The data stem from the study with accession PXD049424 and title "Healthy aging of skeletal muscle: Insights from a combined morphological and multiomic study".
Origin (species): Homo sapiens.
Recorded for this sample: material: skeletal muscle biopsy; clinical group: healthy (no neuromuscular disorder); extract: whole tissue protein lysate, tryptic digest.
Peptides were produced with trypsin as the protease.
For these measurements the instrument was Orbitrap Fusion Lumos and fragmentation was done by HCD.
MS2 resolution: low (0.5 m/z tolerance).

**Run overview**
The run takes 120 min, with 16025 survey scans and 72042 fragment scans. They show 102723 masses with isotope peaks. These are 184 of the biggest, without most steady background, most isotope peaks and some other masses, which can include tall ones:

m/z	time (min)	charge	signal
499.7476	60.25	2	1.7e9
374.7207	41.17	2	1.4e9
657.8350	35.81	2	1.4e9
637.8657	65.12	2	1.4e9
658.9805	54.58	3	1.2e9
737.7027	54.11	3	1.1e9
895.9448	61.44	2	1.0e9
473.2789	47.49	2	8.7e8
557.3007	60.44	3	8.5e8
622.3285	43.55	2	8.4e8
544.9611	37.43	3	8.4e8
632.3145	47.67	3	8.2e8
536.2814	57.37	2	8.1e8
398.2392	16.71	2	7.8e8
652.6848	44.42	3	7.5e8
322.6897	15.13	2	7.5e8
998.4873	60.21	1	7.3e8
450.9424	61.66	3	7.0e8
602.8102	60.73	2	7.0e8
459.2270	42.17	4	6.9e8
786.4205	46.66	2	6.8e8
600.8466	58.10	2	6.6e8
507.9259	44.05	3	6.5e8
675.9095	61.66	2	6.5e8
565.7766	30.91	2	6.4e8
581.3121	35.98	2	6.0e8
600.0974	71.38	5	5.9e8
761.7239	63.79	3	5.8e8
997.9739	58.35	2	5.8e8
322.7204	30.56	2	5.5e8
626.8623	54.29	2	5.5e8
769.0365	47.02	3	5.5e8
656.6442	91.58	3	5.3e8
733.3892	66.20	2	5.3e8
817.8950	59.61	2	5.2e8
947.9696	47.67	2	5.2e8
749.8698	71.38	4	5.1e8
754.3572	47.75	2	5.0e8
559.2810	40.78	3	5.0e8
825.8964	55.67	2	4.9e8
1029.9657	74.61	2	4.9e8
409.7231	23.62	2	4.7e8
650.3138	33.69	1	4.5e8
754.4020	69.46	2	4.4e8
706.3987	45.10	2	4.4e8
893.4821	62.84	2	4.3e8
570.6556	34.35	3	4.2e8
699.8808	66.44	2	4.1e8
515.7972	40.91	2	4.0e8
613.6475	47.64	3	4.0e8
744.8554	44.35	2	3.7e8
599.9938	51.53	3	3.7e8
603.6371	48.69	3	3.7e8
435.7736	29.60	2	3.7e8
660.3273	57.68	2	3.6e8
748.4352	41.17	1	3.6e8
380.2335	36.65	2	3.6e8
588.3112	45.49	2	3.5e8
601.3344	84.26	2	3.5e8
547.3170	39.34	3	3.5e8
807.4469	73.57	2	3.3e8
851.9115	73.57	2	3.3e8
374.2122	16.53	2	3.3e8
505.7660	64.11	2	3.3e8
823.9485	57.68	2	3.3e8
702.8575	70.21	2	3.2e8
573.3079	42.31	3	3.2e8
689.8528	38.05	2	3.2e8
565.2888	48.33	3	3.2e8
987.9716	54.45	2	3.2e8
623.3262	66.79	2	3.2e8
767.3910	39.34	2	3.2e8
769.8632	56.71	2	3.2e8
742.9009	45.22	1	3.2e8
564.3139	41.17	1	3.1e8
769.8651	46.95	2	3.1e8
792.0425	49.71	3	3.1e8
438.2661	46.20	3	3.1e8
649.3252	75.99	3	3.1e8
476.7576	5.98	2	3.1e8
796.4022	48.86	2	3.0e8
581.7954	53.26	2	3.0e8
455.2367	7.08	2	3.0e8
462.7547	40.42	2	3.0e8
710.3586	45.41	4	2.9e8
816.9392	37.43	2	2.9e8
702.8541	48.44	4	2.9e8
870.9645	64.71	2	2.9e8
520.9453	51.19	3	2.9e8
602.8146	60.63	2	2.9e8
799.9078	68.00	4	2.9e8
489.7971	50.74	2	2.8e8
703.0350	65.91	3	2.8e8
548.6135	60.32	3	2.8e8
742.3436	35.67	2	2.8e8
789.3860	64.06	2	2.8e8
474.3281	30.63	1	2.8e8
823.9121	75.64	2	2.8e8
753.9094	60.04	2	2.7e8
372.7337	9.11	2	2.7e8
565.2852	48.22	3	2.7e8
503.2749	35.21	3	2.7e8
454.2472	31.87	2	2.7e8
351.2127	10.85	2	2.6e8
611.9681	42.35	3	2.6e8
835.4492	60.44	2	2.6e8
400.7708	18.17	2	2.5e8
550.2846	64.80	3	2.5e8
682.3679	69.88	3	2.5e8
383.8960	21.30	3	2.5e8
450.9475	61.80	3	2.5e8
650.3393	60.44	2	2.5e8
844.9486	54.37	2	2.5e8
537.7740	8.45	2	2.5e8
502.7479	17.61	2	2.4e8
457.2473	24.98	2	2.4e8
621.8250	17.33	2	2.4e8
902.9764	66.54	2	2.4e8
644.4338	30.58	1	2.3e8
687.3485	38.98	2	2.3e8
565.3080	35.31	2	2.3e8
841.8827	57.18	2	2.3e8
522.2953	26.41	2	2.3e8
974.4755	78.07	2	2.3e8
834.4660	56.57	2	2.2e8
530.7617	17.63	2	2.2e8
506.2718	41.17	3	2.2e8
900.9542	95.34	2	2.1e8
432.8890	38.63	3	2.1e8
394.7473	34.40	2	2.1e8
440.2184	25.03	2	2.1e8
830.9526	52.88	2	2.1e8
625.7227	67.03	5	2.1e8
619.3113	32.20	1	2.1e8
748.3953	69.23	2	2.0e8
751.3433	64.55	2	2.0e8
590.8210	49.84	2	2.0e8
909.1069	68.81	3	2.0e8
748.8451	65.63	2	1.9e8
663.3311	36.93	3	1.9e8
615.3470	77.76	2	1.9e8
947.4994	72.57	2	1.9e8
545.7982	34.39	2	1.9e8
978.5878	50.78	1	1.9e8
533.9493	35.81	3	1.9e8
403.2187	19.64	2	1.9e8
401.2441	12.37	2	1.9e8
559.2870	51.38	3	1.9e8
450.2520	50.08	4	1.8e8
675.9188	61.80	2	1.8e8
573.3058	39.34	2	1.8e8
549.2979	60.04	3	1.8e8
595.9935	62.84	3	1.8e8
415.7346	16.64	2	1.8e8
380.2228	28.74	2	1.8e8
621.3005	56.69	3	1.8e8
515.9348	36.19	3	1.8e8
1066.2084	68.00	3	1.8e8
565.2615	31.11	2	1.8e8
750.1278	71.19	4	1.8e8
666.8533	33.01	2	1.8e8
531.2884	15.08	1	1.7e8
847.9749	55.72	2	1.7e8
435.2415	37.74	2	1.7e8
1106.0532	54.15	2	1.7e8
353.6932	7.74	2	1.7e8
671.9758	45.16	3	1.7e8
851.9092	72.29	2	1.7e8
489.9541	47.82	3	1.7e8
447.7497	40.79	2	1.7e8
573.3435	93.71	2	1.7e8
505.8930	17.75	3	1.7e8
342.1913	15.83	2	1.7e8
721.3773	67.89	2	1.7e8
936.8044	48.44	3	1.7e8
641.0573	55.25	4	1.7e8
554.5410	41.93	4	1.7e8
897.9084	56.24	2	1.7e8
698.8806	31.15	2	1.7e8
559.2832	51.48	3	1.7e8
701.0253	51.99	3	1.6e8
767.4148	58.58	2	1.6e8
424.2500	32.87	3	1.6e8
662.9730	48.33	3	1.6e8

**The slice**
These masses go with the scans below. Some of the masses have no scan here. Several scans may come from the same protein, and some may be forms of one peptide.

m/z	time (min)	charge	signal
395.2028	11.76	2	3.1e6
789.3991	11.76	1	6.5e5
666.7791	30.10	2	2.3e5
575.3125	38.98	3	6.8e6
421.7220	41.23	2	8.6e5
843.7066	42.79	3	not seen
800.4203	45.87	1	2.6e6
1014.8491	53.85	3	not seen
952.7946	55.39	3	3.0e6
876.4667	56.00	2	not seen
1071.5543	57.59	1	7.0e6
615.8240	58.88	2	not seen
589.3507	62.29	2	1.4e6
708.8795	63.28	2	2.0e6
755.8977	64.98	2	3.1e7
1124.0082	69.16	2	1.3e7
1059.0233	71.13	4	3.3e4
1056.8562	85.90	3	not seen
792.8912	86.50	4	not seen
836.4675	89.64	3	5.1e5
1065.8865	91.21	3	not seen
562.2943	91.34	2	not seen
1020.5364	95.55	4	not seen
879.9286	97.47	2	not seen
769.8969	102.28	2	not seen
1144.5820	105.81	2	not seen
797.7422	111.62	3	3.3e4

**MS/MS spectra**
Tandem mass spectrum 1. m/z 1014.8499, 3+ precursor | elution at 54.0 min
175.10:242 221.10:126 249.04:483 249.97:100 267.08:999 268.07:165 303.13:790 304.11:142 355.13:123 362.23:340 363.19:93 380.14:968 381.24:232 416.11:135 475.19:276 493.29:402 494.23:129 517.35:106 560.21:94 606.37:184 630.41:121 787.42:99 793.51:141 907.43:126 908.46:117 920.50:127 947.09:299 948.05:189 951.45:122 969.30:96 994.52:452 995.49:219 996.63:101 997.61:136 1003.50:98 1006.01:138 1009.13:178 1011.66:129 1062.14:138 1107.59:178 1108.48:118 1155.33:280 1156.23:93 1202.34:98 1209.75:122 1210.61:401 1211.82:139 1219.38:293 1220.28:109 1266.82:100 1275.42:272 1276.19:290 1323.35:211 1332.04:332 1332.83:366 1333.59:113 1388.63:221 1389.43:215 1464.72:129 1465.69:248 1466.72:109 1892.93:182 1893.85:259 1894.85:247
Rank 1: EHIIIQWTKPESDGGN[Deamidated]EISNYLVDKR - 0.40; EHIIIQWTKPESDGGNEISN[Deamidated]YLVDKR - 0.20; EHIIIQWTKPESDGGNEISNYLVDKR selected as M+1 - 0.10
Peak identities (best match): 267.08 is b_2 | 380.14 is b_3 | 303.13 is y_2 | 249.04 is b_2-H2O | 994.52 is y_8 | 493.29 is b_4 | 362.23 is b_3-H2O | 1332.04 is y_23++ | 1219.38 is y_21++ | 1155.33 is y_20++ | 475.19 is b_4-H2O | 1275.42 is y_22++ | 1893.85 is y_17 | 1465.69 is y_13 | 1894.85 is y_17 iso1 | 175.10 is y_1 | 381.24 is b_3 iso1 | 1388.63 is y_24++ | 995.49 is y_8 iso1 | 1323.35 is y_23-H2O++ | 606.37 is b_5 | 1009.13 is parent-H2O+++ | 1107.59 is y_9 | 793.51 is y_6 | 1062.14 is y_19++ | 494.23 is b_4 iso1 | 1011.66 is y_18++ | 920.50 is b_7 | 907.43 is y_7 | 630.41 is y_5 | 1108.48 is y_9 iso1 | 1466.72 is y_13 iso1 | 517.35 is y_4 | 1266.82 is y_22-H2O++ | 1003.50 is b_8-H2O | 363.19 is b_3-H2O iso1

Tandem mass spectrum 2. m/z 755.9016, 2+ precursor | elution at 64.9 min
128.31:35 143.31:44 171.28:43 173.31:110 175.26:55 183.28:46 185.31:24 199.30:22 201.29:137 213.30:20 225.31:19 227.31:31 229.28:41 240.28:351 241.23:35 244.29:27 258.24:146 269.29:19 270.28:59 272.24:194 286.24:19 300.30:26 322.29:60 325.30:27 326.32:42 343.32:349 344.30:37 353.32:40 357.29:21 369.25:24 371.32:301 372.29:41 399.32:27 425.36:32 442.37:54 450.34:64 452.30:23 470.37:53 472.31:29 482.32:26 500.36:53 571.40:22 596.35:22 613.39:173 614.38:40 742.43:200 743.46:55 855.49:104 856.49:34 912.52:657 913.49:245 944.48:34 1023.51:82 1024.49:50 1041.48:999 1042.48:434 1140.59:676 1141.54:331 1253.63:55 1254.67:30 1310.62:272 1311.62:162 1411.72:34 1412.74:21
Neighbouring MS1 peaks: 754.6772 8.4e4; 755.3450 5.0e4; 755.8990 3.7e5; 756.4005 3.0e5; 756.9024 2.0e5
Rank 1: VTGLVEGLEYQFR - 0.99
Peak identities: 1041.48 is y_8 | 1140.59 is y_9 | 912.52 is y_7 | 1042.48 is y_8 iso1 | 240.28 is b_3-H2O | 343.32 is a_4 | 1141.54 is y_9 iso1 | 371.32 is b_4 | 1310.62 is y_11 | 913.49 is y_7 iso1 | 742.43 is y_5 | 613.39 is y_4 | 1311.62 is y_11 iso1 | 258.24 is b_3 | 201.29 is b_2 | 173.31 is a_2 | 855.49 is y_6 | 1023.51 is y_8-H2O | 450.34 is y_3 | 322.29 is y_2 | 175.26 is y_1 | 743.46 is y_5 iso1 | 1253.63 is y_10 | 442.37 is a_5 | 470.37 is b_5 | 183.28 is b_2-H2O | 372.29 is b_4 iso1 | 353.32 is b_4-H2O | 614.38 is y_4 iso1 | 856.49 is y_6 iso1 | 1411.72 is y_12 | 1254.67 is y_10 iso1 | 452.30 is b_5-H2O | 596.35 is y_4-NH3 | 1412.74 is y_12 iso1

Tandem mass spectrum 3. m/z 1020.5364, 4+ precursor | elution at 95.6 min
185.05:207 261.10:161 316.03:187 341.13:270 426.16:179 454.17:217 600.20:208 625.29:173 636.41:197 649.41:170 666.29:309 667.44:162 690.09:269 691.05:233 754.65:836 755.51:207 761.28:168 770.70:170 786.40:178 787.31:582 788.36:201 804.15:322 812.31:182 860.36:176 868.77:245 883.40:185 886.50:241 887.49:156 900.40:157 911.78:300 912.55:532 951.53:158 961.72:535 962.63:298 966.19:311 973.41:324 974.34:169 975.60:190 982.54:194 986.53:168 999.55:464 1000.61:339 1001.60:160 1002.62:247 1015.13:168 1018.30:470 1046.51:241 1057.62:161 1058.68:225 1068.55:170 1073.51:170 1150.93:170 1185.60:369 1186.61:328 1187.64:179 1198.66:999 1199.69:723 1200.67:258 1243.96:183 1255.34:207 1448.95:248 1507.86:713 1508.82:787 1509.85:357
Rank 1: VLPENIYGIGEPC[Carbamidomethyl]ETSDAVLVSEVPLVPAKLEVVDVTK - 0.90
Peak identities: 1198.66 is y_11 | 754.65 is y_14++ | 1508.82 is y_14 iso1 | 1199.69 is y_11 iso1 | 1507.86 is y_14 | 961.72 is y_18++ | 1018.30 is y_19++ | 999.55 is b_9 | 1185.60 is b_11 | 1000.61 is b_9 iso1 | 1186.61 is b_11 iso1 | 973.41 is b_18++ | 804.15 is y_15++ | 666.29 is b_6 | 868.77 is y_16++ | 886.50 is b_8 | 1058.68 is y_20-H2O++ | 185.05 is a_2 | 982.54 is b_9-NH3 | 812.31 is b_7-NH3 | 786.40 is b_14++ | 649.41 is y_12++ or b_6-NH3 | 667.44 is b_6 iso1 | 887.49 is b_8 iso1

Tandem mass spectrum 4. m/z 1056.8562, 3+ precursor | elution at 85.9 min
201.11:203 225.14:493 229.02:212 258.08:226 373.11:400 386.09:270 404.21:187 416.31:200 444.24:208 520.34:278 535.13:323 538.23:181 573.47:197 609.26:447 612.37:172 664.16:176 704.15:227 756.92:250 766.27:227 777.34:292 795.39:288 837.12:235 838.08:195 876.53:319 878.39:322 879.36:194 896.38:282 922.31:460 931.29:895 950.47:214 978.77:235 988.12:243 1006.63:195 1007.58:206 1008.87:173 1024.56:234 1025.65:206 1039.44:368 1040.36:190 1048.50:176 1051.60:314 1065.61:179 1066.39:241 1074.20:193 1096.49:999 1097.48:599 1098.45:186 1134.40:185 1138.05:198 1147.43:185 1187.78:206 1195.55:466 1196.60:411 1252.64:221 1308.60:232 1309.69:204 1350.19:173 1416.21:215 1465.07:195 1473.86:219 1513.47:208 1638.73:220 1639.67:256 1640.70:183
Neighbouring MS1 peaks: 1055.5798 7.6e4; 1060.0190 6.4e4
Rank 1: HSISLAWTKPMYDGGTDIVGYVLEMQEK - 0.99
Peak identities: 1096.49 is y_9 | 931.29 is b_17++ | 1097.48 is y_9 iso1 | 225.14 is b_2 | 1195.55 is y_10 | 609.26 is b_6 | 1039.44 is y_8 | 535.13 is y_4 | 876.53 is y_7 | 777.34 is y_6 | 795.39 is b_7 | 896.38 is b_8 | 520.34 is y_8++ or b_5-H2O | 386.09 is y_3-H2O | 1639.67 is y_15 iso1 | 1024.56 is y_18++ or b_9 | 1308.60 is y_11 | 258.08 is y_2-H2O | 1252.64 is b_11 | 1638.73 is y_15 | 1416.21 is y_25++ | 1187.78 is y_21++ or b_22-H2O++ | 1007.58 is b_9-NH3 | 1309.69 is y_11 iso1 | 1138.05 is b_21-H2O++ | 1040.36 is y_8 iso1 | 404.21 is y_3 | 1147.43 is b_21++ | 538.23 is b_5 | 1065.61 is b_20++ | 664.16 is y_5

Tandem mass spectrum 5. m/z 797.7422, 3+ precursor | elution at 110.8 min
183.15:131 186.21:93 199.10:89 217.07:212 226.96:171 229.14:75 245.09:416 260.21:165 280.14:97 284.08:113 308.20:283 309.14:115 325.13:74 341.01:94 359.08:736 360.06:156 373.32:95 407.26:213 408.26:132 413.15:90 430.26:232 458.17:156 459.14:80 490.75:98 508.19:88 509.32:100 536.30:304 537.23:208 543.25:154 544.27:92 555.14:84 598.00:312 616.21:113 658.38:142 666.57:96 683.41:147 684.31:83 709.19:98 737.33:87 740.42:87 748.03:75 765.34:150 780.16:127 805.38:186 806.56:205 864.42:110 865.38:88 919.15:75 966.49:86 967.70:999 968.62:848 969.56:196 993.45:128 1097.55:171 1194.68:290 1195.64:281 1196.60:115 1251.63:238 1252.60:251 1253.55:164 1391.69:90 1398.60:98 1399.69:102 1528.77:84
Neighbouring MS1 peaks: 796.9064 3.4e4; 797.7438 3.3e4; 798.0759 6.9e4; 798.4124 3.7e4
Rank 1: DENVPPIVEFGPEYFDGLIIK - 0.99
Peak identities: 967.70 is y_17++ | 359.08 is b_3 | 245.09 is b_2 | 598.00 is y_10++ | 1194.68 is y_10 | 1251.63 is y_11 | 217.07 is a_2 | 805.38 is y_7 | 226.96 is b_2-H2O | 1097.55 is y_9 | 260.21 is y_2 | 360.06 is b_3 iso1 | 458.17 is b_4 | 543.25 is y_5 | 765.34 is b_7 | 658.38 is y_6 | 993.45 is b_9 | 864.42 is b_8 | 1399.69 is y_12 iso1 | 1398.60 is y_12 | 373.32 is y_3 | 341.01 is b_3-H2O | 737.33 is a_7 | 555.14 is b_5 | 919.15 is y_16++

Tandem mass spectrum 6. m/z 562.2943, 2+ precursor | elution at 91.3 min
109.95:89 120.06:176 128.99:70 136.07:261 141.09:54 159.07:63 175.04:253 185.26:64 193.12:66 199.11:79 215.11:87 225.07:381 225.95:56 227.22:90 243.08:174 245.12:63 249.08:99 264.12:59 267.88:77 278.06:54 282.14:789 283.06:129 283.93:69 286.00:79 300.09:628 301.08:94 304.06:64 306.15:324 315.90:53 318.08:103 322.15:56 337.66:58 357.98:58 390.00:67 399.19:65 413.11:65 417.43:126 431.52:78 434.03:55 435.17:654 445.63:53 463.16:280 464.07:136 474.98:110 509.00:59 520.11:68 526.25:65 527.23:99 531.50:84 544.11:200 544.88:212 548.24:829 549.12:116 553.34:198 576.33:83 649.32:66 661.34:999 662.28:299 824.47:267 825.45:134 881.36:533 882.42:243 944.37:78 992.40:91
Rank 1: [Formyl]-ITGYLLEMR - 0.90
Peak identities: 661.34 is y_5 | 548.24 is y_4 | 282.14 is b_3-H2O | 435.17 is y_3 | 300.09 is b_3 | 881.36 is y_7 | 225.07 is b_2-H2O | 306.15 is y_2 | 662.28 is y_5 iso1 | 463.16 is b_4 | 824.47 is y_6 | 136.07 is imm(Y) | 175.04 is y_1 | 882.42 is y_7 iso1 | 553.34 is parent-H2O++ | 243.08 is b_2 | 825.45 is y_6 iso1 | 549.12 is y_4 iso1 | 215.11 is a_2 | 576.33 is b_5 | 322.15 is y_5-H2O++

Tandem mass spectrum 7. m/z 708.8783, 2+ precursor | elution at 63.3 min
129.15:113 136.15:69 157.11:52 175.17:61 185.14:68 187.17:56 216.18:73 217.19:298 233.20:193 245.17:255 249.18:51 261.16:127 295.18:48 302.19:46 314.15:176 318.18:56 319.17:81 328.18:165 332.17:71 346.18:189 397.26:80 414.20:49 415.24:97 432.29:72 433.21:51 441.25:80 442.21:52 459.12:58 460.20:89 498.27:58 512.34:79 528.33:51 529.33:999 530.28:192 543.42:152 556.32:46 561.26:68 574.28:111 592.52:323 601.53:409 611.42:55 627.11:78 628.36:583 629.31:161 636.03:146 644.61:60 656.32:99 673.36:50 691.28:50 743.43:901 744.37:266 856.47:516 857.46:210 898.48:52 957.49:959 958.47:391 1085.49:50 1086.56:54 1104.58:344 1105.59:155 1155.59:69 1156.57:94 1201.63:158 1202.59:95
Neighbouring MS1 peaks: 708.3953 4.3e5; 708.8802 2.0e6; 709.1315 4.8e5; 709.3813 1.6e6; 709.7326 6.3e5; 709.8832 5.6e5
Rank 1: AGSPFTIDVPISGR - 0.99
Peak identities: 529.33 is y_5 | 957.49 is y_9 | 743.43 is y_7 | 628.36 is y_6 | 856.47 is y_8 | 601.53 is y_11++ | 958.47 is y_9 iso1 | 1104.58 is y_10 | 592.52 is y_11-H2O++ | 744.37 is y_7 iso1 | 857.46 is y_8 iso1 | 530.28 is y_5 iso1 | 629.31 is y_6 iso1 | 1201.63 is y_11 | 1105.59 is y_10 iso1 | 636.03 is y_12-H2O++ | 129.15 is b_2 | 656.32 is b_7-H2O | 415.24 is y_4-NH3 | 1202.59 is y_11 iso1 | 460.20 is b_5 | 319.17 is y_3 | 512.34 is y_5-NH3 | 216.18 is b_3 | 561.26 is b_6 | 175.17 is y_1 | 611.42 is y_6-NH3 | 1086.56 is y_10-H2O | 157.11 is y_1-H2O | 673.36 is y_13++ | 414.20 is y_4-H2O | 295.18 is b_4-H2O | 302.19 is y_3-NH3

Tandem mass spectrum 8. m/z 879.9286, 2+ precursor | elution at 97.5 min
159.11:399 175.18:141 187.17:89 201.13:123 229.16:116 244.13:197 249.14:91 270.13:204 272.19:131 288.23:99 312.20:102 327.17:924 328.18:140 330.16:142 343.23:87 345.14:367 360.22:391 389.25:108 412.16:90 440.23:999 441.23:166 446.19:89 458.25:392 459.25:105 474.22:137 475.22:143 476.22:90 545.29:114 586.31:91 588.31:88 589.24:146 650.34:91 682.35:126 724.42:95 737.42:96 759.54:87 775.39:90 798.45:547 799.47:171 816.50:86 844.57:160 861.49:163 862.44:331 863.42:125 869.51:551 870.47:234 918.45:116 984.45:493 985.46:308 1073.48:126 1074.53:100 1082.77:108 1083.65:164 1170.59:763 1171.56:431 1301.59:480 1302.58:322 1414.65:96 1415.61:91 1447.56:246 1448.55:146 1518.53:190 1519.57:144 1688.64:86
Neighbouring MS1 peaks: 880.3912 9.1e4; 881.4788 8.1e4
Rank 1: [Formyl]-GSATLMWDAPLLDGGAR - 0.85
Peak identities: 440.23 is b_5-H2O | 327.17 is b_4-H2O | 1170.59 is y_11 | 869.51 is y_9 | 798.45 is y_8 | 984.45 is y_10 | 1301.59 is y_12 | 159.11 is imm(W) | 458.25 is b_5 | 360.22 is y_4 | 345.14 is b_4 | 1302.58 is y_12 iso1 | 985.46 is y_10 iso1 | 870.47 is y_9 iso1 | 244.13 is b_3 | 799.47 is y_8 iso1 | 441.23 is b_5-H2O iso1 | 589.24 is b_6 | 475.22 is y_5 | 175.18 is y_1 | 229.16 is y_2-NH3 | 459.25 is b_5 iso1 | 1414.65 is y_13 | 1415.61 is y_13 iso1 | 775.39 is b_7 | 588.31 is y_6 | 343.23 is y_4-NH3

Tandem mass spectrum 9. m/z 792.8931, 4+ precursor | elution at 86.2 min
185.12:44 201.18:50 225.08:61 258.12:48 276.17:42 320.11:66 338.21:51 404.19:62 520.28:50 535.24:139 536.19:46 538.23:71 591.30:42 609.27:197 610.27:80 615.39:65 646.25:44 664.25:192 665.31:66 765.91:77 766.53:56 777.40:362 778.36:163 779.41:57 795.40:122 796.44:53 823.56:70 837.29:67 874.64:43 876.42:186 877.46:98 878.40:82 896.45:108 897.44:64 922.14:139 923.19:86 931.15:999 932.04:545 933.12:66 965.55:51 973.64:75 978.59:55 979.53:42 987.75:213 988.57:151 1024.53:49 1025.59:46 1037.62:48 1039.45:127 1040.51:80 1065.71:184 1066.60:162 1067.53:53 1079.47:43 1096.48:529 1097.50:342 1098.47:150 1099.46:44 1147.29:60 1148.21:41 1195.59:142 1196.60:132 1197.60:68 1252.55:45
The same neutral mass as scan 4, in a different charge state and at about the same time. The peaks in common include that scan's y_3, y_4, y_5, y_6, y_7, y_8, y_9 and y_10.
Rank 1: HSISLAWTKPMYDGGTDIVGYVLEMQEK - 0.99
Peak identities: 931.15 is b_17++ | 1096.48 is y_9 | 777.40 is y_6 | 1097.50 is y_9 iso1 | 987.75 is b_18++ | 609.27 is b_6 | 664.25 is y_5 | 876.42 is y_7 | 1065.71 is b_20++ | 778.36 is y_6 iso1 | 1195.59 is y_10 | 535.24 is y_4 | 922.14 is b_17-H2O++ | 1039.45 is y_8 | 795.40 is b_7 | 896.45 is b_8 | 610.27 is b_6 iso1 | 1040.51 is y_8 iso1 | 765.91 is b_13++ | 538.23 is b_5 | 665.31 is y_5 iso1 | 320.11 is b_3-H2O | 897.44 is b_8 iso1 | 404.19 is y_3 | 225.08 is b_2 | 978.59 is b_18-H2O++ | 796.44 is b_7 iso1 | 338.21 is b_3 | 258.12 is y_2-H2O | 536.19 is y_4 iso1 | 1252.55 is b_11 | 646.25 is y_5-H2O | 1079.47 is y_9-NH3 | 591.30 is b_6-H2O | 276.17 is y_2

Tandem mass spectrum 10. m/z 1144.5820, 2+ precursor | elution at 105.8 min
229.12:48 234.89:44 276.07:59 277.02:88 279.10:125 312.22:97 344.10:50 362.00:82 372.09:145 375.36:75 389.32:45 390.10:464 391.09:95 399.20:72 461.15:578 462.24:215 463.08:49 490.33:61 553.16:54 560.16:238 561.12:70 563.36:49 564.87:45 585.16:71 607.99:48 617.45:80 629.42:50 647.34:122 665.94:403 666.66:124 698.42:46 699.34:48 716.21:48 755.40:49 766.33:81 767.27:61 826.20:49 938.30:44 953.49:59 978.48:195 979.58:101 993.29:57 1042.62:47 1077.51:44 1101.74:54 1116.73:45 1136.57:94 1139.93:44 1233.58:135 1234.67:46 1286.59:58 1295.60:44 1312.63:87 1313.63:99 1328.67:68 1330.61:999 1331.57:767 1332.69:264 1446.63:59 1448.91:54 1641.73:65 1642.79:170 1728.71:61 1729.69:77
Rank 1: [Formyl]-FTLAVSPVDPPGTPDYIDVTR - 0.90
Peak identities: 1330.61 is y_12 | 1331.57 is y_12 iso1 | 461.15 is b_4 | 390.10 is b_3 | 665.94 is y_12++ | 560.16 is b_5 | 462.24 is b_4 iso1 | 978.48 is y_8 | 372.09 is b_3-H2O | 1233.58 is y_11 | 647.34 is b_6 | 979.58 is y_8 iso1 | 1313.63 is y_12-NH3 | 391.09 is b_3 iso1 | 1136.57 is y_10 | 277.02 is b_2 | 1312.63 is y_12-H2O | 766.33 is y_6 | 617.45 is y_11++ | 1729.69 is y_16 iso1 | 375.36 is y_3 | 561.12 is b_5 iso1 | 1641.73 is y_15 | 490.33 is y_4 | 1728.71 is y_16 | 276.07 is y_2 | 629.42 is b_6-H2O | 1234.67 is y_11 iso1

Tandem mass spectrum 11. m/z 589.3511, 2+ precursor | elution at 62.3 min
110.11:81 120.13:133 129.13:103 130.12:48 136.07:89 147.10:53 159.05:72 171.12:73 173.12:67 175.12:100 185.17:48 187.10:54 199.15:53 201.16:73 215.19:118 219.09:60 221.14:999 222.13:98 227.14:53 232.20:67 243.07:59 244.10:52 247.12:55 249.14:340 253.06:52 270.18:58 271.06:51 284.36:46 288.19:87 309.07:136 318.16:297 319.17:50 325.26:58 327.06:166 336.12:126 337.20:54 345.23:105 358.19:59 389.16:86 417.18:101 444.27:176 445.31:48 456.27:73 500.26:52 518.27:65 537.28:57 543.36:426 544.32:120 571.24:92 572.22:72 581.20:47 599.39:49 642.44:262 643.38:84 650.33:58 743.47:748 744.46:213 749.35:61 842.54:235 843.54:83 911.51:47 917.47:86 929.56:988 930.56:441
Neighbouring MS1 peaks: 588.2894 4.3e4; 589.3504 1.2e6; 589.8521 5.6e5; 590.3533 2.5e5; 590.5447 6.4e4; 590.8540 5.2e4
Rank 1: TFSVTVVVIGR - 0.99
Peak identities: 221.14 is a_2 | 929.56 is y_9 | 743.47 is y_7 | 930.56 is y_9 iso1 | 543.36 is y_5 | 249.14 is b_2 | 318.16 is b_3-H2O | 642.44 is y_6 | 842.54 is y_8 | 744.46 is y_7 iso1 | 444.27 is y_4 | 120.13 is imm(F) | 336.12 is b_3 | 544.32 is y_5 iso1 | 215.19 is y_2-NH3 | 345.23 is y_3 | 417.18 is b_4-H2O | 175.12 is y_1 | 643.38 is y_6 iso1 | 843.54 is y_8 iso1 | 232.20 is y_2 | 518.27 is b_5-H2O | 445.31 is y_4 iso1 | 911.51 is y_9-H2O

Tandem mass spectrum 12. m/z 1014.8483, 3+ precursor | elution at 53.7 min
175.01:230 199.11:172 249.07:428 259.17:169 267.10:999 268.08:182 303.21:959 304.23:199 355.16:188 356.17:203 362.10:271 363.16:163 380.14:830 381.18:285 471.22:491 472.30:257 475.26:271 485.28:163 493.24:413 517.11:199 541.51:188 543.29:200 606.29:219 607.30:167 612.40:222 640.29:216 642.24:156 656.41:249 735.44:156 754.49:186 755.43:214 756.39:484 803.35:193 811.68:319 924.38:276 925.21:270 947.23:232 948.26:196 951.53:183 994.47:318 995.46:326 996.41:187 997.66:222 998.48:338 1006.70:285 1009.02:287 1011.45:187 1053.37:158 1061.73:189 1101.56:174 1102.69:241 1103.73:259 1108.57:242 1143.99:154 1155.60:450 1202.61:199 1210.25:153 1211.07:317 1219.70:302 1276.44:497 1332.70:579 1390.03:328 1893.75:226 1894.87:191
Rank 1: EHIIIQWTKPESDGGNEISN[Deamidated]YLVDKR - 0.45; EHIIIQWTKPESDGGNEISNYLVDKR selected as M+1 - 0.10; EHIIIQWTKPESDGGN[Deamidated]EISNYLVDKR - 0.10; EHIIIQ[Deamidated]WTKPESDGGNEISNYLVDKR - 0.10
Peak identities (best match): 267.10 is b_2 | 303.21 is y_2 | 380.14 is b_3 | 249.07 is b_2-H2O | 493.24 is b_4 | 995.46 is y_8 | 1009.02 is parent-H2O+++ | 381.18 is b_3 iso1 | 362.10 is b_3-H2O | 475.26 is b_4-H2O | 1108.57 is y_9 | 947.23 is y_17++ | 175.01 is y_1 | 1893.75 is y_17 | 612.40 is y_5-H2O | 606.29 is b_5 | 1894.87 is y_17 iso1 | 996.41 is y_8 iso1 | 1011.45 is y_18++ | 259.17 is y_4++ | 1210.25 is y_21-H2O++

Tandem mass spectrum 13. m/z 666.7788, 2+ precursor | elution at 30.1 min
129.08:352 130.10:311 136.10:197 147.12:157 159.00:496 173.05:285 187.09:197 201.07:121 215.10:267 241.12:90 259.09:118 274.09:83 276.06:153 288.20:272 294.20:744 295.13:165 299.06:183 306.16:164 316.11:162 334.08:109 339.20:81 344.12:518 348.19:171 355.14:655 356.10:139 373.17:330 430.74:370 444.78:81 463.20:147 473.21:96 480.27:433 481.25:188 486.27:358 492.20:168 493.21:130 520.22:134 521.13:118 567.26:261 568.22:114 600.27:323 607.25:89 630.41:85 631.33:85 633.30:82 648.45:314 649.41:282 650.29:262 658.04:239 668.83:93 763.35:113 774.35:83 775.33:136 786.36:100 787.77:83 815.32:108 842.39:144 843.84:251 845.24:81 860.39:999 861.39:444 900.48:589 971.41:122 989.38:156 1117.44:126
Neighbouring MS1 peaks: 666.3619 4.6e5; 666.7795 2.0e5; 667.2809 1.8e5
Rank 1: [Formyl]-WEEPYHDGGSK - 0.90
Peak identities: 860.39 is y_8 | 344.12 is b_2 | 159.00 is imm(W) | 861.39 is y_8 iso1 | 430.74 is y_8++ | 129.08 is y_1-H2O | 600.27 is y_6 | 215.10 is b_1 | 658.04 is parent-H2O++ | 187.09 is a_1 | 136.10 is imm(Y) | 348.19 is y_4 | 316.11 is a_2 | 147.12 is y_1 | 989.38 is y_9 | 463.20 is y_5 | 842.39 is y_8-H2O or a_6 | 971.41 is y_9-H2O | 763.35 is y_7 | 473.21 is b_3 | 274.09 is y_3-NH3

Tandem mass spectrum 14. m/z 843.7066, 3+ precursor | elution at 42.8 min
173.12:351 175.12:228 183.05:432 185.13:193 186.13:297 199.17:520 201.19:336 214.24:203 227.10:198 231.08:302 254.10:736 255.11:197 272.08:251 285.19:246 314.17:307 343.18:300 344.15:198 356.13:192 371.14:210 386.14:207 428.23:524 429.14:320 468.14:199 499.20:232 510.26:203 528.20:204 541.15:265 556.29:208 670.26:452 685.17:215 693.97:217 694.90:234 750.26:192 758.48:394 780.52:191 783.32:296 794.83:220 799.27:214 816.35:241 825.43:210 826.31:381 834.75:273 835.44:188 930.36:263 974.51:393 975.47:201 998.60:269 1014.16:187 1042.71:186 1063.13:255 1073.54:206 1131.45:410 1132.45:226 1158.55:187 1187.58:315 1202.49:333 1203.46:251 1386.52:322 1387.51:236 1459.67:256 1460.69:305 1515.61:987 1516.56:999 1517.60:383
Rank 1: VTAVNAAGNSEPSEASNFISC[Glutathione]R - 0.85
Peak identities: 1516.56 is y_11 iso1 | 1515.61 is y_11 | 254.10 is b_3-H2O | 670.26 is y_3 | 1131.45 is y_7 | 758.48 is y_11++ | 173.12 is a_2 | 201.19 is b_2 | 1202.49 is y_8 | 314.17 is b_7++ | 186.13 is b_4++ | 783.32 is y_4 | 930.36 is y_5 | 1203.46 is y_8 iso1 | 272.08 is b_3 | 175.12 is y_1 | 1132.45 is y_7 iso1 | 371.14 is b_4 | 556.29 is b_6 or b_12++ | 1014.16 is y_17-H2O++

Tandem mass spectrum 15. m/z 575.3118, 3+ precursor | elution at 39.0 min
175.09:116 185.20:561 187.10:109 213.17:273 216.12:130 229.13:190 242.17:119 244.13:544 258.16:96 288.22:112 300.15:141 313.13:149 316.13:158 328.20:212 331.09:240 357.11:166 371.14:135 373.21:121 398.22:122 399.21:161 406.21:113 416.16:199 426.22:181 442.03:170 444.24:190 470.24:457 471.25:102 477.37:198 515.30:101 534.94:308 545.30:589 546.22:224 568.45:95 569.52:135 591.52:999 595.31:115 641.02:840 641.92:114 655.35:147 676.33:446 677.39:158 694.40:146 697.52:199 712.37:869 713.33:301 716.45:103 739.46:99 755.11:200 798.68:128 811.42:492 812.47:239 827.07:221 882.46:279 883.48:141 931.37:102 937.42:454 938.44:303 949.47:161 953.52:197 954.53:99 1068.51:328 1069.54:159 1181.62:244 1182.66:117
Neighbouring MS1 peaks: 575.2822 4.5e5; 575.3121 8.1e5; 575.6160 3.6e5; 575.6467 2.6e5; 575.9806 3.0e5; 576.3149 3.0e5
Rank 1: AGSDLVLDAAVGGKPEPK - 0.99
Peak identities: 591.52 is y_12++ | 712.37 is y_7 | 641.02 is y_13++ | 244.13 is y_2 | 811.42 is y_8 | 470.24 is y_4 | 676.33 is b_15++ | 1068.51 is y_11 | 534.94 is y_11++ | 713.33 is y_7 iso1 | 882.46 is y_9 | 1181.62 is y_12 | 331.09 is b_4 | 812.47 is y_8 iso1 | 827.07 is y_17++ | 328.20 is y_6++ | 755.11 is y_15++ | 697.52 is y_14++ | 416.16 is a_5 | 477.37 is y_10++ | 953.52 is y_10 | 444.24 is b_5 | 426.22 is b_5-H2O | 442.03 is y_9++ | 655.35 is y_6 | 694.40 is y_7-H2O | 883.48 is y_9 iso1 | 569.52 is parent-H2O+++ | 216.12 is b_3 | 798.68 is y_16++ | 373.21 is y_3 | 1182.66 is y_12 iso1 | 406.21 is y_8++ | 187.10 is y_3++ | 471.25 is y_4 iso1 | 515.30 is a_6 | 954.53 is y_10 iso1

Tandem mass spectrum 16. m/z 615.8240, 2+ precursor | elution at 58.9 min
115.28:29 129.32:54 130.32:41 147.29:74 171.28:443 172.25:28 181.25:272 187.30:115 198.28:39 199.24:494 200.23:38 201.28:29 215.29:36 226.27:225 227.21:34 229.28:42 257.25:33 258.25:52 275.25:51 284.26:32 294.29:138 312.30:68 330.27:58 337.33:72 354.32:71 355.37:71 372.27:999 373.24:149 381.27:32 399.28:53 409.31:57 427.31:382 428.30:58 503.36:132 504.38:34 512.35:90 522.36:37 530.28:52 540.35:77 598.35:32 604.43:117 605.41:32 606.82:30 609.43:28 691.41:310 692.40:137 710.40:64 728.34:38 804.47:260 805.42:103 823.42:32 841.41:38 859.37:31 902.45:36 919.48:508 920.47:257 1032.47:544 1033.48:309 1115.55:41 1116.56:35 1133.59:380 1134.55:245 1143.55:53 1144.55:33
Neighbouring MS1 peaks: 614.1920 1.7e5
Rank 1: PTIDLSTMPQK - 0.99
Peak identities: 372.27 is y_3 | 1032.47 is y_9 | 919.48 is y_8 | 199.24 is b_2 | 171.28 is a_2 | 427.31 is b_4 | 1133.59 is y_10 | 691.41 is y_6 | 1033.48 is y_9 iso1 | 181.25 is b_2-H2O | 804.47 is y_7 | 920.47 is y_8 iso1 | 1134.55 is y_10 iso1 | 373.24 is y_3 iso1 | 294.29 is b_3-H2O | 692.40 is y_6 iso1 | 503.36 is y_4 | 604.43 is y_5 | 805.42 is y_7 iso1 | 512.35 is a_5 | 540.35 is b_5 | 147.29 is y_1 | 354.32 is y_3-H2O | 312.30 is b_3 | 710.40 is b_7-H2O | 428.30 is b_4 iso1 | 409.31 is b_4-H2O | 399.28 is a_4 | 258.25 is y_2-NH3 | 275.25 is y_2 | 1115.55 is y_10-H2O | 728.34 is b_7 | 841.41 is b_8-H2O | 522.36 is b_5-H2O | 902.45 is y_8-NH3 | 504.38 is y_4 iso1 | 257.25 is y_2-H2O | 284.26 is a_3 | 605.41 is y_5 iso1 | 859.37 is b_8 | 609.43 is b_6-H2O

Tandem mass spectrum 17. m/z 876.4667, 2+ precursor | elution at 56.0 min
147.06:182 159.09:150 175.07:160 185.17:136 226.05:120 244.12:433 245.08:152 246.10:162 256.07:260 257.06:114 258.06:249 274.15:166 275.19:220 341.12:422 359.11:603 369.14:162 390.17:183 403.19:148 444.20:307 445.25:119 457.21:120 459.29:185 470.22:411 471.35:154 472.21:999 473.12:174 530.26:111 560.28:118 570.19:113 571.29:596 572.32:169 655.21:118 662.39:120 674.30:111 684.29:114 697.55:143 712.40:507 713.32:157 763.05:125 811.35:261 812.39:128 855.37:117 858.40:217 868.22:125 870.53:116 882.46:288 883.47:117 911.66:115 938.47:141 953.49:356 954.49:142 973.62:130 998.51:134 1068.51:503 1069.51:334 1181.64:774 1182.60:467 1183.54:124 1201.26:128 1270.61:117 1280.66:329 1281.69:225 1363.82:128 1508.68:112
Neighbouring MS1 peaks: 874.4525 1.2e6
Against scan 15, the neutral mass is about 28.01 Da heavier. Recurring here: scan 15's y_6, y_7, y_8, y_9, y_10, y_11, y_12 and y_14++. Shifted by that mass: scan 15's b_4 to 359.11, b_5 to 472.21.
Rank 1: [Formyl]-AGSDLVLDAAVGGKPEPK - 0.70; AGS[Formyl]DLVLDAAVGGKPEPK - 0.10
Positional isomers that this scan does not fully resolve.
Peak identities (best match): 472.21 is b_5 | 1181.64 is y_12 | 359.11 is b_4 | 571.29 is b_6 | 712.40 is y_7 | 1068.51 is y_11 | 1182.60 is y_12 iso1 | 244.12 is y_2 | 341.12 is b_4-H2O | 470.22 is y_4 | 953.49 is y_10 | 1069.51 is y_11 iso1 | 1280.66 is y_13 | 444.20 is a_5 | 882.46 is y_9 | 811.35 is y_8 | 1281.69 is y_13 iso1 | 147.06 is y_1 | 473.12 is b_5 iso1 | 572.32 is b_6 iso1 | 713.32 is y_7 iso1 | 471.35 is y_4 iso1 | 697.55 is y_14++ | 954.49 is y_10 iso1 | 812.39 is y_8 iso1 | 226.05 is b_3-H2O | 655.21 is y_6 | 883.47 is y_9 iso1 | 684.29 is b_7 | 1508.68 is b_16

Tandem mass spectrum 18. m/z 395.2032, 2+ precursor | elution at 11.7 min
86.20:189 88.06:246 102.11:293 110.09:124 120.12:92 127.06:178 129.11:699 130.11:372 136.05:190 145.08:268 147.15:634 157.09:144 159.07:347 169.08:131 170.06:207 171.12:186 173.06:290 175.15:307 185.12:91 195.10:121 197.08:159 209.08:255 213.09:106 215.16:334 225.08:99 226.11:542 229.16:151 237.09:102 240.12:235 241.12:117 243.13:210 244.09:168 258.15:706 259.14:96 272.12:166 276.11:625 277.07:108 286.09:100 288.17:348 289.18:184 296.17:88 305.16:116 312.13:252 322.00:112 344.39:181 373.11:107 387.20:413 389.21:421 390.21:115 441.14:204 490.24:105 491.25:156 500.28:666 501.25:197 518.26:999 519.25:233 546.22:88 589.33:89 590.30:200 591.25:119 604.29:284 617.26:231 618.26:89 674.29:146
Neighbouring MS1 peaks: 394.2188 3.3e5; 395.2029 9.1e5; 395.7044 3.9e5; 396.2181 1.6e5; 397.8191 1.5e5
Rank 1: DGVEIEK - 0.99
Peak identities: 518.26 is y_4 | 129.11 is y_1-H2O | 147.15 is y_1 | 276.11 is y_2 | 389.21 is y_3 | 173.06 is b_2 | 145.08 is a_2 | 88.06 is a_1 | 519.25 is y_4 iso1 | 617.26 is y_5 | 86.20 is imm(L/I) | 272.12 is b_3 | 674.29 is y_6 | 390.21 is y_3 iso1 | 618.26 is y_5 iso1

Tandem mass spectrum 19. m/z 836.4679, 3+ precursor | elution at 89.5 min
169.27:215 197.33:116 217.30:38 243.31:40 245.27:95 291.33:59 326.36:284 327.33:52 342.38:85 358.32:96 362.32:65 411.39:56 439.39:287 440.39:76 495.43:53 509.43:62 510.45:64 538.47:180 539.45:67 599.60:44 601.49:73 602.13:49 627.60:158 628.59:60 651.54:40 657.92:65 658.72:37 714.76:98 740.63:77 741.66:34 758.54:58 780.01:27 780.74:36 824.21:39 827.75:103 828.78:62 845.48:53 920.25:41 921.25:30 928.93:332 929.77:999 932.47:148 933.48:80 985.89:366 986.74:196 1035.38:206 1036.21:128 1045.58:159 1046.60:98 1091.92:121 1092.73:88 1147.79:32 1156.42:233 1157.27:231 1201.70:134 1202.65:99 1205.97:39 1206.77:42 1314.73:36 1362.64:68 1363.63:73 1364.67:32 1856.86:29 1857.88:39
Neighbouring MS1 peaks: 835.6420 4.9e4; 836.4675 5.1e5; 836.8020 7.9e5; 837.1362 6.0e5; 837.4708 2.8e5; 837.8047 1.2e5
Rank 1: PVELVIPIAGRPPPAASWFFAGSK - 0.99
Peak identities: 985.89 is y_19++ | 928.93 is y_18++ | 439.39 is b_4 | 326.36 is b_3 | 1156.42 is y_22++ | 169.27 is a_2 | 1035.38 is y_20++ | 538.47 is b_5 | 1091.92 is y_21++ | 197.33 is b_2 | 440.39 is b_4 iso1 | 1363.63 is y_13 iso1 | 1362.64 is y_13 | 539.45 is b_5 iso1 | 362.32 is y_4 | 510.45 is a_5 | 509.43 is y_5 | 291.33 is y_3 | 411.39 is a_4 | 920.25 is y_18-H2O++ | 651.54 is b_6 | 824.21 is y_16++ | 1205.97 is y_23++ | 217.30 is y_2-NH3

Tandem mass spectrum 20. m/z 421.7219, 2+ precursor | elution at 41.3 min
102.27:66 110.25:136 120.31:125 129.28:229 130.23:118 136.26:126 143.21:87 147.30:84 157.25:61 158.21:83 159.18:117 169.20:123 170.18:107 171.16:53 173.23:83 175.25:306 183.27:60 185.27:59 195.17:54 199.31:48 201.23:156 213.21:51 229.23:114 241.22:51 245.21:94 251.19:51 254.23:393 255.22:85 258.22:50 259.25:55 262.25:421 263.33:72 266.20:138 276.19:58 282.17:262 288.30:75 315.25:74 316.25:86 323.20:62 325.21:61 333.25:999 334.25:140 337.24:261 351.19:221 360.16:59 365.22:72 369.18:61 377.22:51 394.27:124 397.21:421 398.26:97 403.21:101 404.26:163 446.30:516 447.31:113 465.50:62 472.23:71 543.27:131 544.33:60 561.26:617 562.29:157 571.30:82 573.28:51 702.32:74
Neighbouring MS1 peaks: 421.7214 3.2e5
Rank 1: [Gln->pyro-Glu]-QGIDLASR - 0.99
Peak identities: 333.25 is y_3 | 561.26 is y_5 | 446.30 is y_4 | 262.25 is y_2 | 397.21 is b_4 | 254.23 is a_3 | 175.25 is y_1 | 282.17 is b_3 | 562.29 is y_5 iso1 | 169.20 is b_2 | 447.31 is y_4 iso1 | 398.26 is b_4 iso1 | 245.21 is y_2-NH3 | 316.25 is y_3-NH3 | 315.25 is y_3-H2O | 369.18 is a_4 | 157.25 is y_1-H2O

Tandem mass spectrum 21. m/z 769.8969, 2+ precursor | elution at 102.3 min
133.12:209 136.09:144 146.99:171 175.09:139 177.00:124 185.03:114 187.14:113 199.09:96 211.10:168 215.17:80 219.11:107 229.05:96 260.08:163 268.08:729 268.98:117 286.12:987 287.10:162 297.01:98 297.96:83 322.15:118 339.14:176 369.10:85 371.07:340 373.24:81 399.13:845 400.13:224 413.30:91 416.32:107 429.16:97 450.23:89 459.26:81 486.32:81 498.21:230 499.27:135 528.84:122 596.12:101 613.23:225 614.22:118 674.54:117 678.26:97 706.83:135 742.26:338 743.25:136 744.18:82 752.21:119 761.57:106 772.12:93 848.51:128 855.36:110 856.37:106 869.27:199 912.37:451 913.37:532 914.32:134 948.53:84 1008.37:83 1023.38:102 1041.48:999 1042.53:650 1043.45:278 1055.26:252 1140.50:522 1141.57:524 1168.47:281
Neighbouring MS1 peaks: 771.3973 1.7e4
Against scan 2, the neutral mass is about 27.99 Da heavier. The peaks in common include scan 2's y_2, y_3, y_4, y_5, y_6, y_7, y_8 and y_9. Shifted by that mass: that scan's b_2 to 229.05, b_3 to 286.12, b_4 to 399.13, b_5 to 498.21.
Rank 1: [Formyl]-VTGLVEGLEYQFR - 0.90
Peak identities: 1041.48 is y_8 | 286.12 is b_3 | 399.13 is b_4 | 268.08 is b_3-H2O | 1042.53 is y_8 iso1 | 1140.50 is y_9 | 912.37 is y_7 | 371.07 is a_4 | 742.26 is y_5 | 498.21 is b_5 | 613.23 is y_4 | 400.13 is b_4 iso1 | 211.10 is b_2-H2O | 136.09 is imm(Y) | 175.09 is y_1 | 743.25 is y_5 iso1 | 322.15 is y_2 | 614.22 is y_4 iso1 | 855.36 is y_6 | 1023.38 is y_8-H2O | 229.05 is b_2 | 450.23 is y_3

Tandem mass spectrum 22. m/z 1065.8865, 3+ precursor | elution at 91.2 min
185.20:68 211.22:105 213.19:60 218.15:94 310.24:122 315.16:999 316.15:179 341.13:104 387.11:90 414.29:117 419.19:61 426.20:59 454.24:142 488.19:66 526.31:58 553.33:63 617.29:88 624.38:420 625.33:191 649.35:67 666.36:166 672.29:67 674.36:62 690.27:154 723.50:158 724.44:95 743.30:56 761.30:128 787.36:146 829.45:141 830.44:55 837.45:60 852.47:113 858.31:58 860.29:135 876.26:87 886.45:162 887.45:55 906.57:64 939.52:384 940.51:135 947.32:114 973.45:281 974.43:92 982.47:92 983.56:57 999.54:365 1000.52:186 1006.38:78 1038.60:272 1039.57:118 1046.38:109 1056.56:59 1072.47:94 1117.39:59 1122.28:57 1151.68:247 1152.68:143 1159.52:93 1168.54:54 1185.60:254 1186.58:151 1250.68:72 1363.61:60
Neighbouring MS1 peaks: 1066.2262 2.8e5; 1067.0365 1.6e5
Compared with scan 3, this peptide measures about 883.48 Da lighter. Shared peaks include that scan's b_6, b_8, b_9, b_11 and b_18++. Moved by the same mass: that scan's y_11 to 315.16 (y_3 here), y_14 to 624.38 (y_6 here).
Rank 1: VLPENIYGIGEPC[Carbamidomethyl]ETSDAVLVSEVPLVPAK - 0.99
Peak identities: 315.16 is y_3 | 624.38 is y_6 | 939.52 is y_9 | 999.54 is b_9 | 973.45 is b_18++ | 1038.60 is y_10 | 1185.60 is b_11 | 1151.68 is y_11 | 625.33 is y_6 iso1 | 1000.52 is b_9 iso1 | 666.36 is b_6 | 886.45 is b_8 | 723.50 is y_7 | 1186.58 is b_11 iso1 | 1152.68 is y_11 iso1 | 829.45 is b_7 | 940.51 is y_9 iso1 | 310.24 is b_3 | 414.29 is y_4 | 852.47 is y_8 | 724.44 is y_7 iso1 | 218.15 is y_2 | 982.47 is b_9-NH3 | 1250.68 is y_12 | 185.20 is a_2 | 649.35 is b_6-NH3 | 553.33 is b_5 | 213.19 is b_2 | 1056.56 is b_10 | 983.56 is b_9-NH3 iso1 | 887.45 is b_8 iso1 | 830.44 is b_7 iso1 | 1168.54 is b_11-NH3

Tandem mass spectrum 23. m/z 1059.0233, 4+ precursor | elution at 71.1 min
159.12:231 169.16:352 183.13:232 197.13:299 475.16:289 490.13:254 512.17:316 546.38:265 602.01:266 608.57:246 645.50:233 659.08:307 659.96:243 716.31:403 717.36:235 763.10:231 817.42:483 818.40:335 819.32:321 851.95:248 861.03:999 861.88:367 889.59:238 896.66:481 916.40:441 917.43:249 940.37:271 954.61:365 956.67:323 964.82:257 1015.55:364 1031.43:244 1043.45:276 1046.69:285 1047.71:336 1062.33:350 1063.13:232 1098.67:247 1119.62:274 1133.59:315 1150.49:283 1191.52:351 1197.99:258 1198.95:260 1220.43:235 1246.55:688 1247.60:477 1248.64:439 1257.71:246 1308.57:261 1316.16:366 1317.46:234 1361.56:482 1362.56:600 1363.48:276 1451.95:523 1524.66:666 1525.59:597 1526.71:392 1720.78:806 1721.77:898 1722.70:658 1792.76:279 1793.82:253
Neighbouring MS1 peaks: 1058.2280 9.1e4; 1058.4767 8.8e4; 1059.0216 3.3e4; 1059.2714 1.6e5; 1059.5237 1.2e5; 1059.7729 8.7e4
Rank 1: IPGPPGKPVIYNVTSDGM[Oxidation]SLTWDAPVYDGGSEVTGFHVEK - 0.90
Peak identities: 861.03 is y_16++ | 1721.77 is y_16 iso1 | 1720.78 is y_16 | 1246.55 is y_12 | 1524.66 is y_14 | 1525.59 is y_14 iso1 | 817.42 is y_7 | 1361.56 is y_13 | 896.66 is y_17++ | 1247.60 is y_12 iso1 | 916.40 is y_8 | 716.31 is y_6 | 956.67 is b_10 | 512.17 is y_4 | 1119.62 is b_11 | 1197.99 is y_22++ | 917.43 is y_8 iso1 | 183.13 is a_2 | 159.12 is imm(W) | 763.10 is y_14++

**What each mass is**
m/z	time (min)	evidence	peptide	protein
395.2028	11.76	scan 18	DGVEIEK	TTN
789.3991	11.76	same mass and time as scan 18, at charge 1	DGVEIEK	TTN
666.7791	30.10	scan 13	[Formyl]-WEEPYHDGGSK	TTN
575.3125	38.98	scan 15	AGSDLVLDAAVGGKPEPK	TTN
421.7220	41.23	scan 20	[Gln->pyro-Glu]-QGIDLASR	TTN
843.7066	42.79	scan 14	VTAVNAAGNSEPSEASNFISC[Glutathione]R	TTN
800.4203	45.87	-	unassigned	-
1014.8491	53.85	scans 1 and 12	EHIIIQWTKPESDGGNEISN[Deamidated]YLVDKR (only a guess)	TTN, if the peptide is right
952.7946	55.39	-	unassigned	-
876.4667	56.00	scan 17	[Formyl]-AGSDLVLDAAVGGKPEPK (uncertain)	TTN, if the peptide is right
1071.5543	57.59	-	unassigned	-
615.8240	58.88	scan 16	PTIDLSTMPQK	TTN
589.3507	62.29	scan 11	TFSVTVVVIGR	TTN
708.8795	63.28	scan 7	AGSPFTIDVPISGR	TTN
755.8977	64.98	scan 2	VTGLVEGLEYQFR	TTN
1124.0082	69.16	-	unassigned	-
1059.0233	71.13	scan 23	IPGPPGKPVIYNVTSDGM[Oxidation]SLTWDAPVYDGGSEVTGFHVEK	TTN
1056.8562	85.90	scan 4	HSISLAWTKPMYDGGTDIVGYVLEMQEK	TTN
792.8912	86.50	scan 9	HSISLAWTKPMYDGGTDIVGYVLEMQEK	TTN
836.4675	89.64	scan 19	PVELVIPIAGRPPPAASWFFAGSK	TTN
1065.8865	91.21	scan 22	VLPENIYGIGEPC[Carbamidomethyl]ETSDAVLVSEVPLVPAK	TTN
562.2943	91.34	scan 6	[Formyl]-ITGYLLEMR	TTN
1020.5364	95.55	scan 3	VLPENIYGIGEPC[Carbamidomethyl]ETSDAVLVSEVPLVPAKLEVVDVTK	TTN
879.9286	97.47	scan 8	[Formyl]-GSATLMWDAPLLDGGAR	TTN
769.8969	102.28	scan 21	[Formyl]-VTGLVEGLEYQFR	TTN
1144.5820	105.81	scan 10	[Formyl]-FTLAVSPVDPPGTPDYIDVTR	TTN
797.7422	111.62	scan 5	DENVPPIVEFGPEYFDGLIIK	TTN

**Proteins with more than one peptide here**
- Scans 2, 3, 4, 5, 6, 7, 8, 9, 10, 11, 13, 14, 15, 16, 18, 19, 20, 21, 22 and 23: 18 peptides of Titin (TTN, Q8WZ42). These scans cover residues 28683-28722, 28775-28795, 28878-28898, 28922-28928, 29390-29406, 29504-29512, 29588-29601, 29657-29667, 29788-29798, 29829-29841, 29988-30005, 30242-30263, 30283-30310, 30410-30417, 30538-30575, 30663-30673 and 30682-30705 of its 34350 residues. Scans 1, 12 and 17 may belong here too.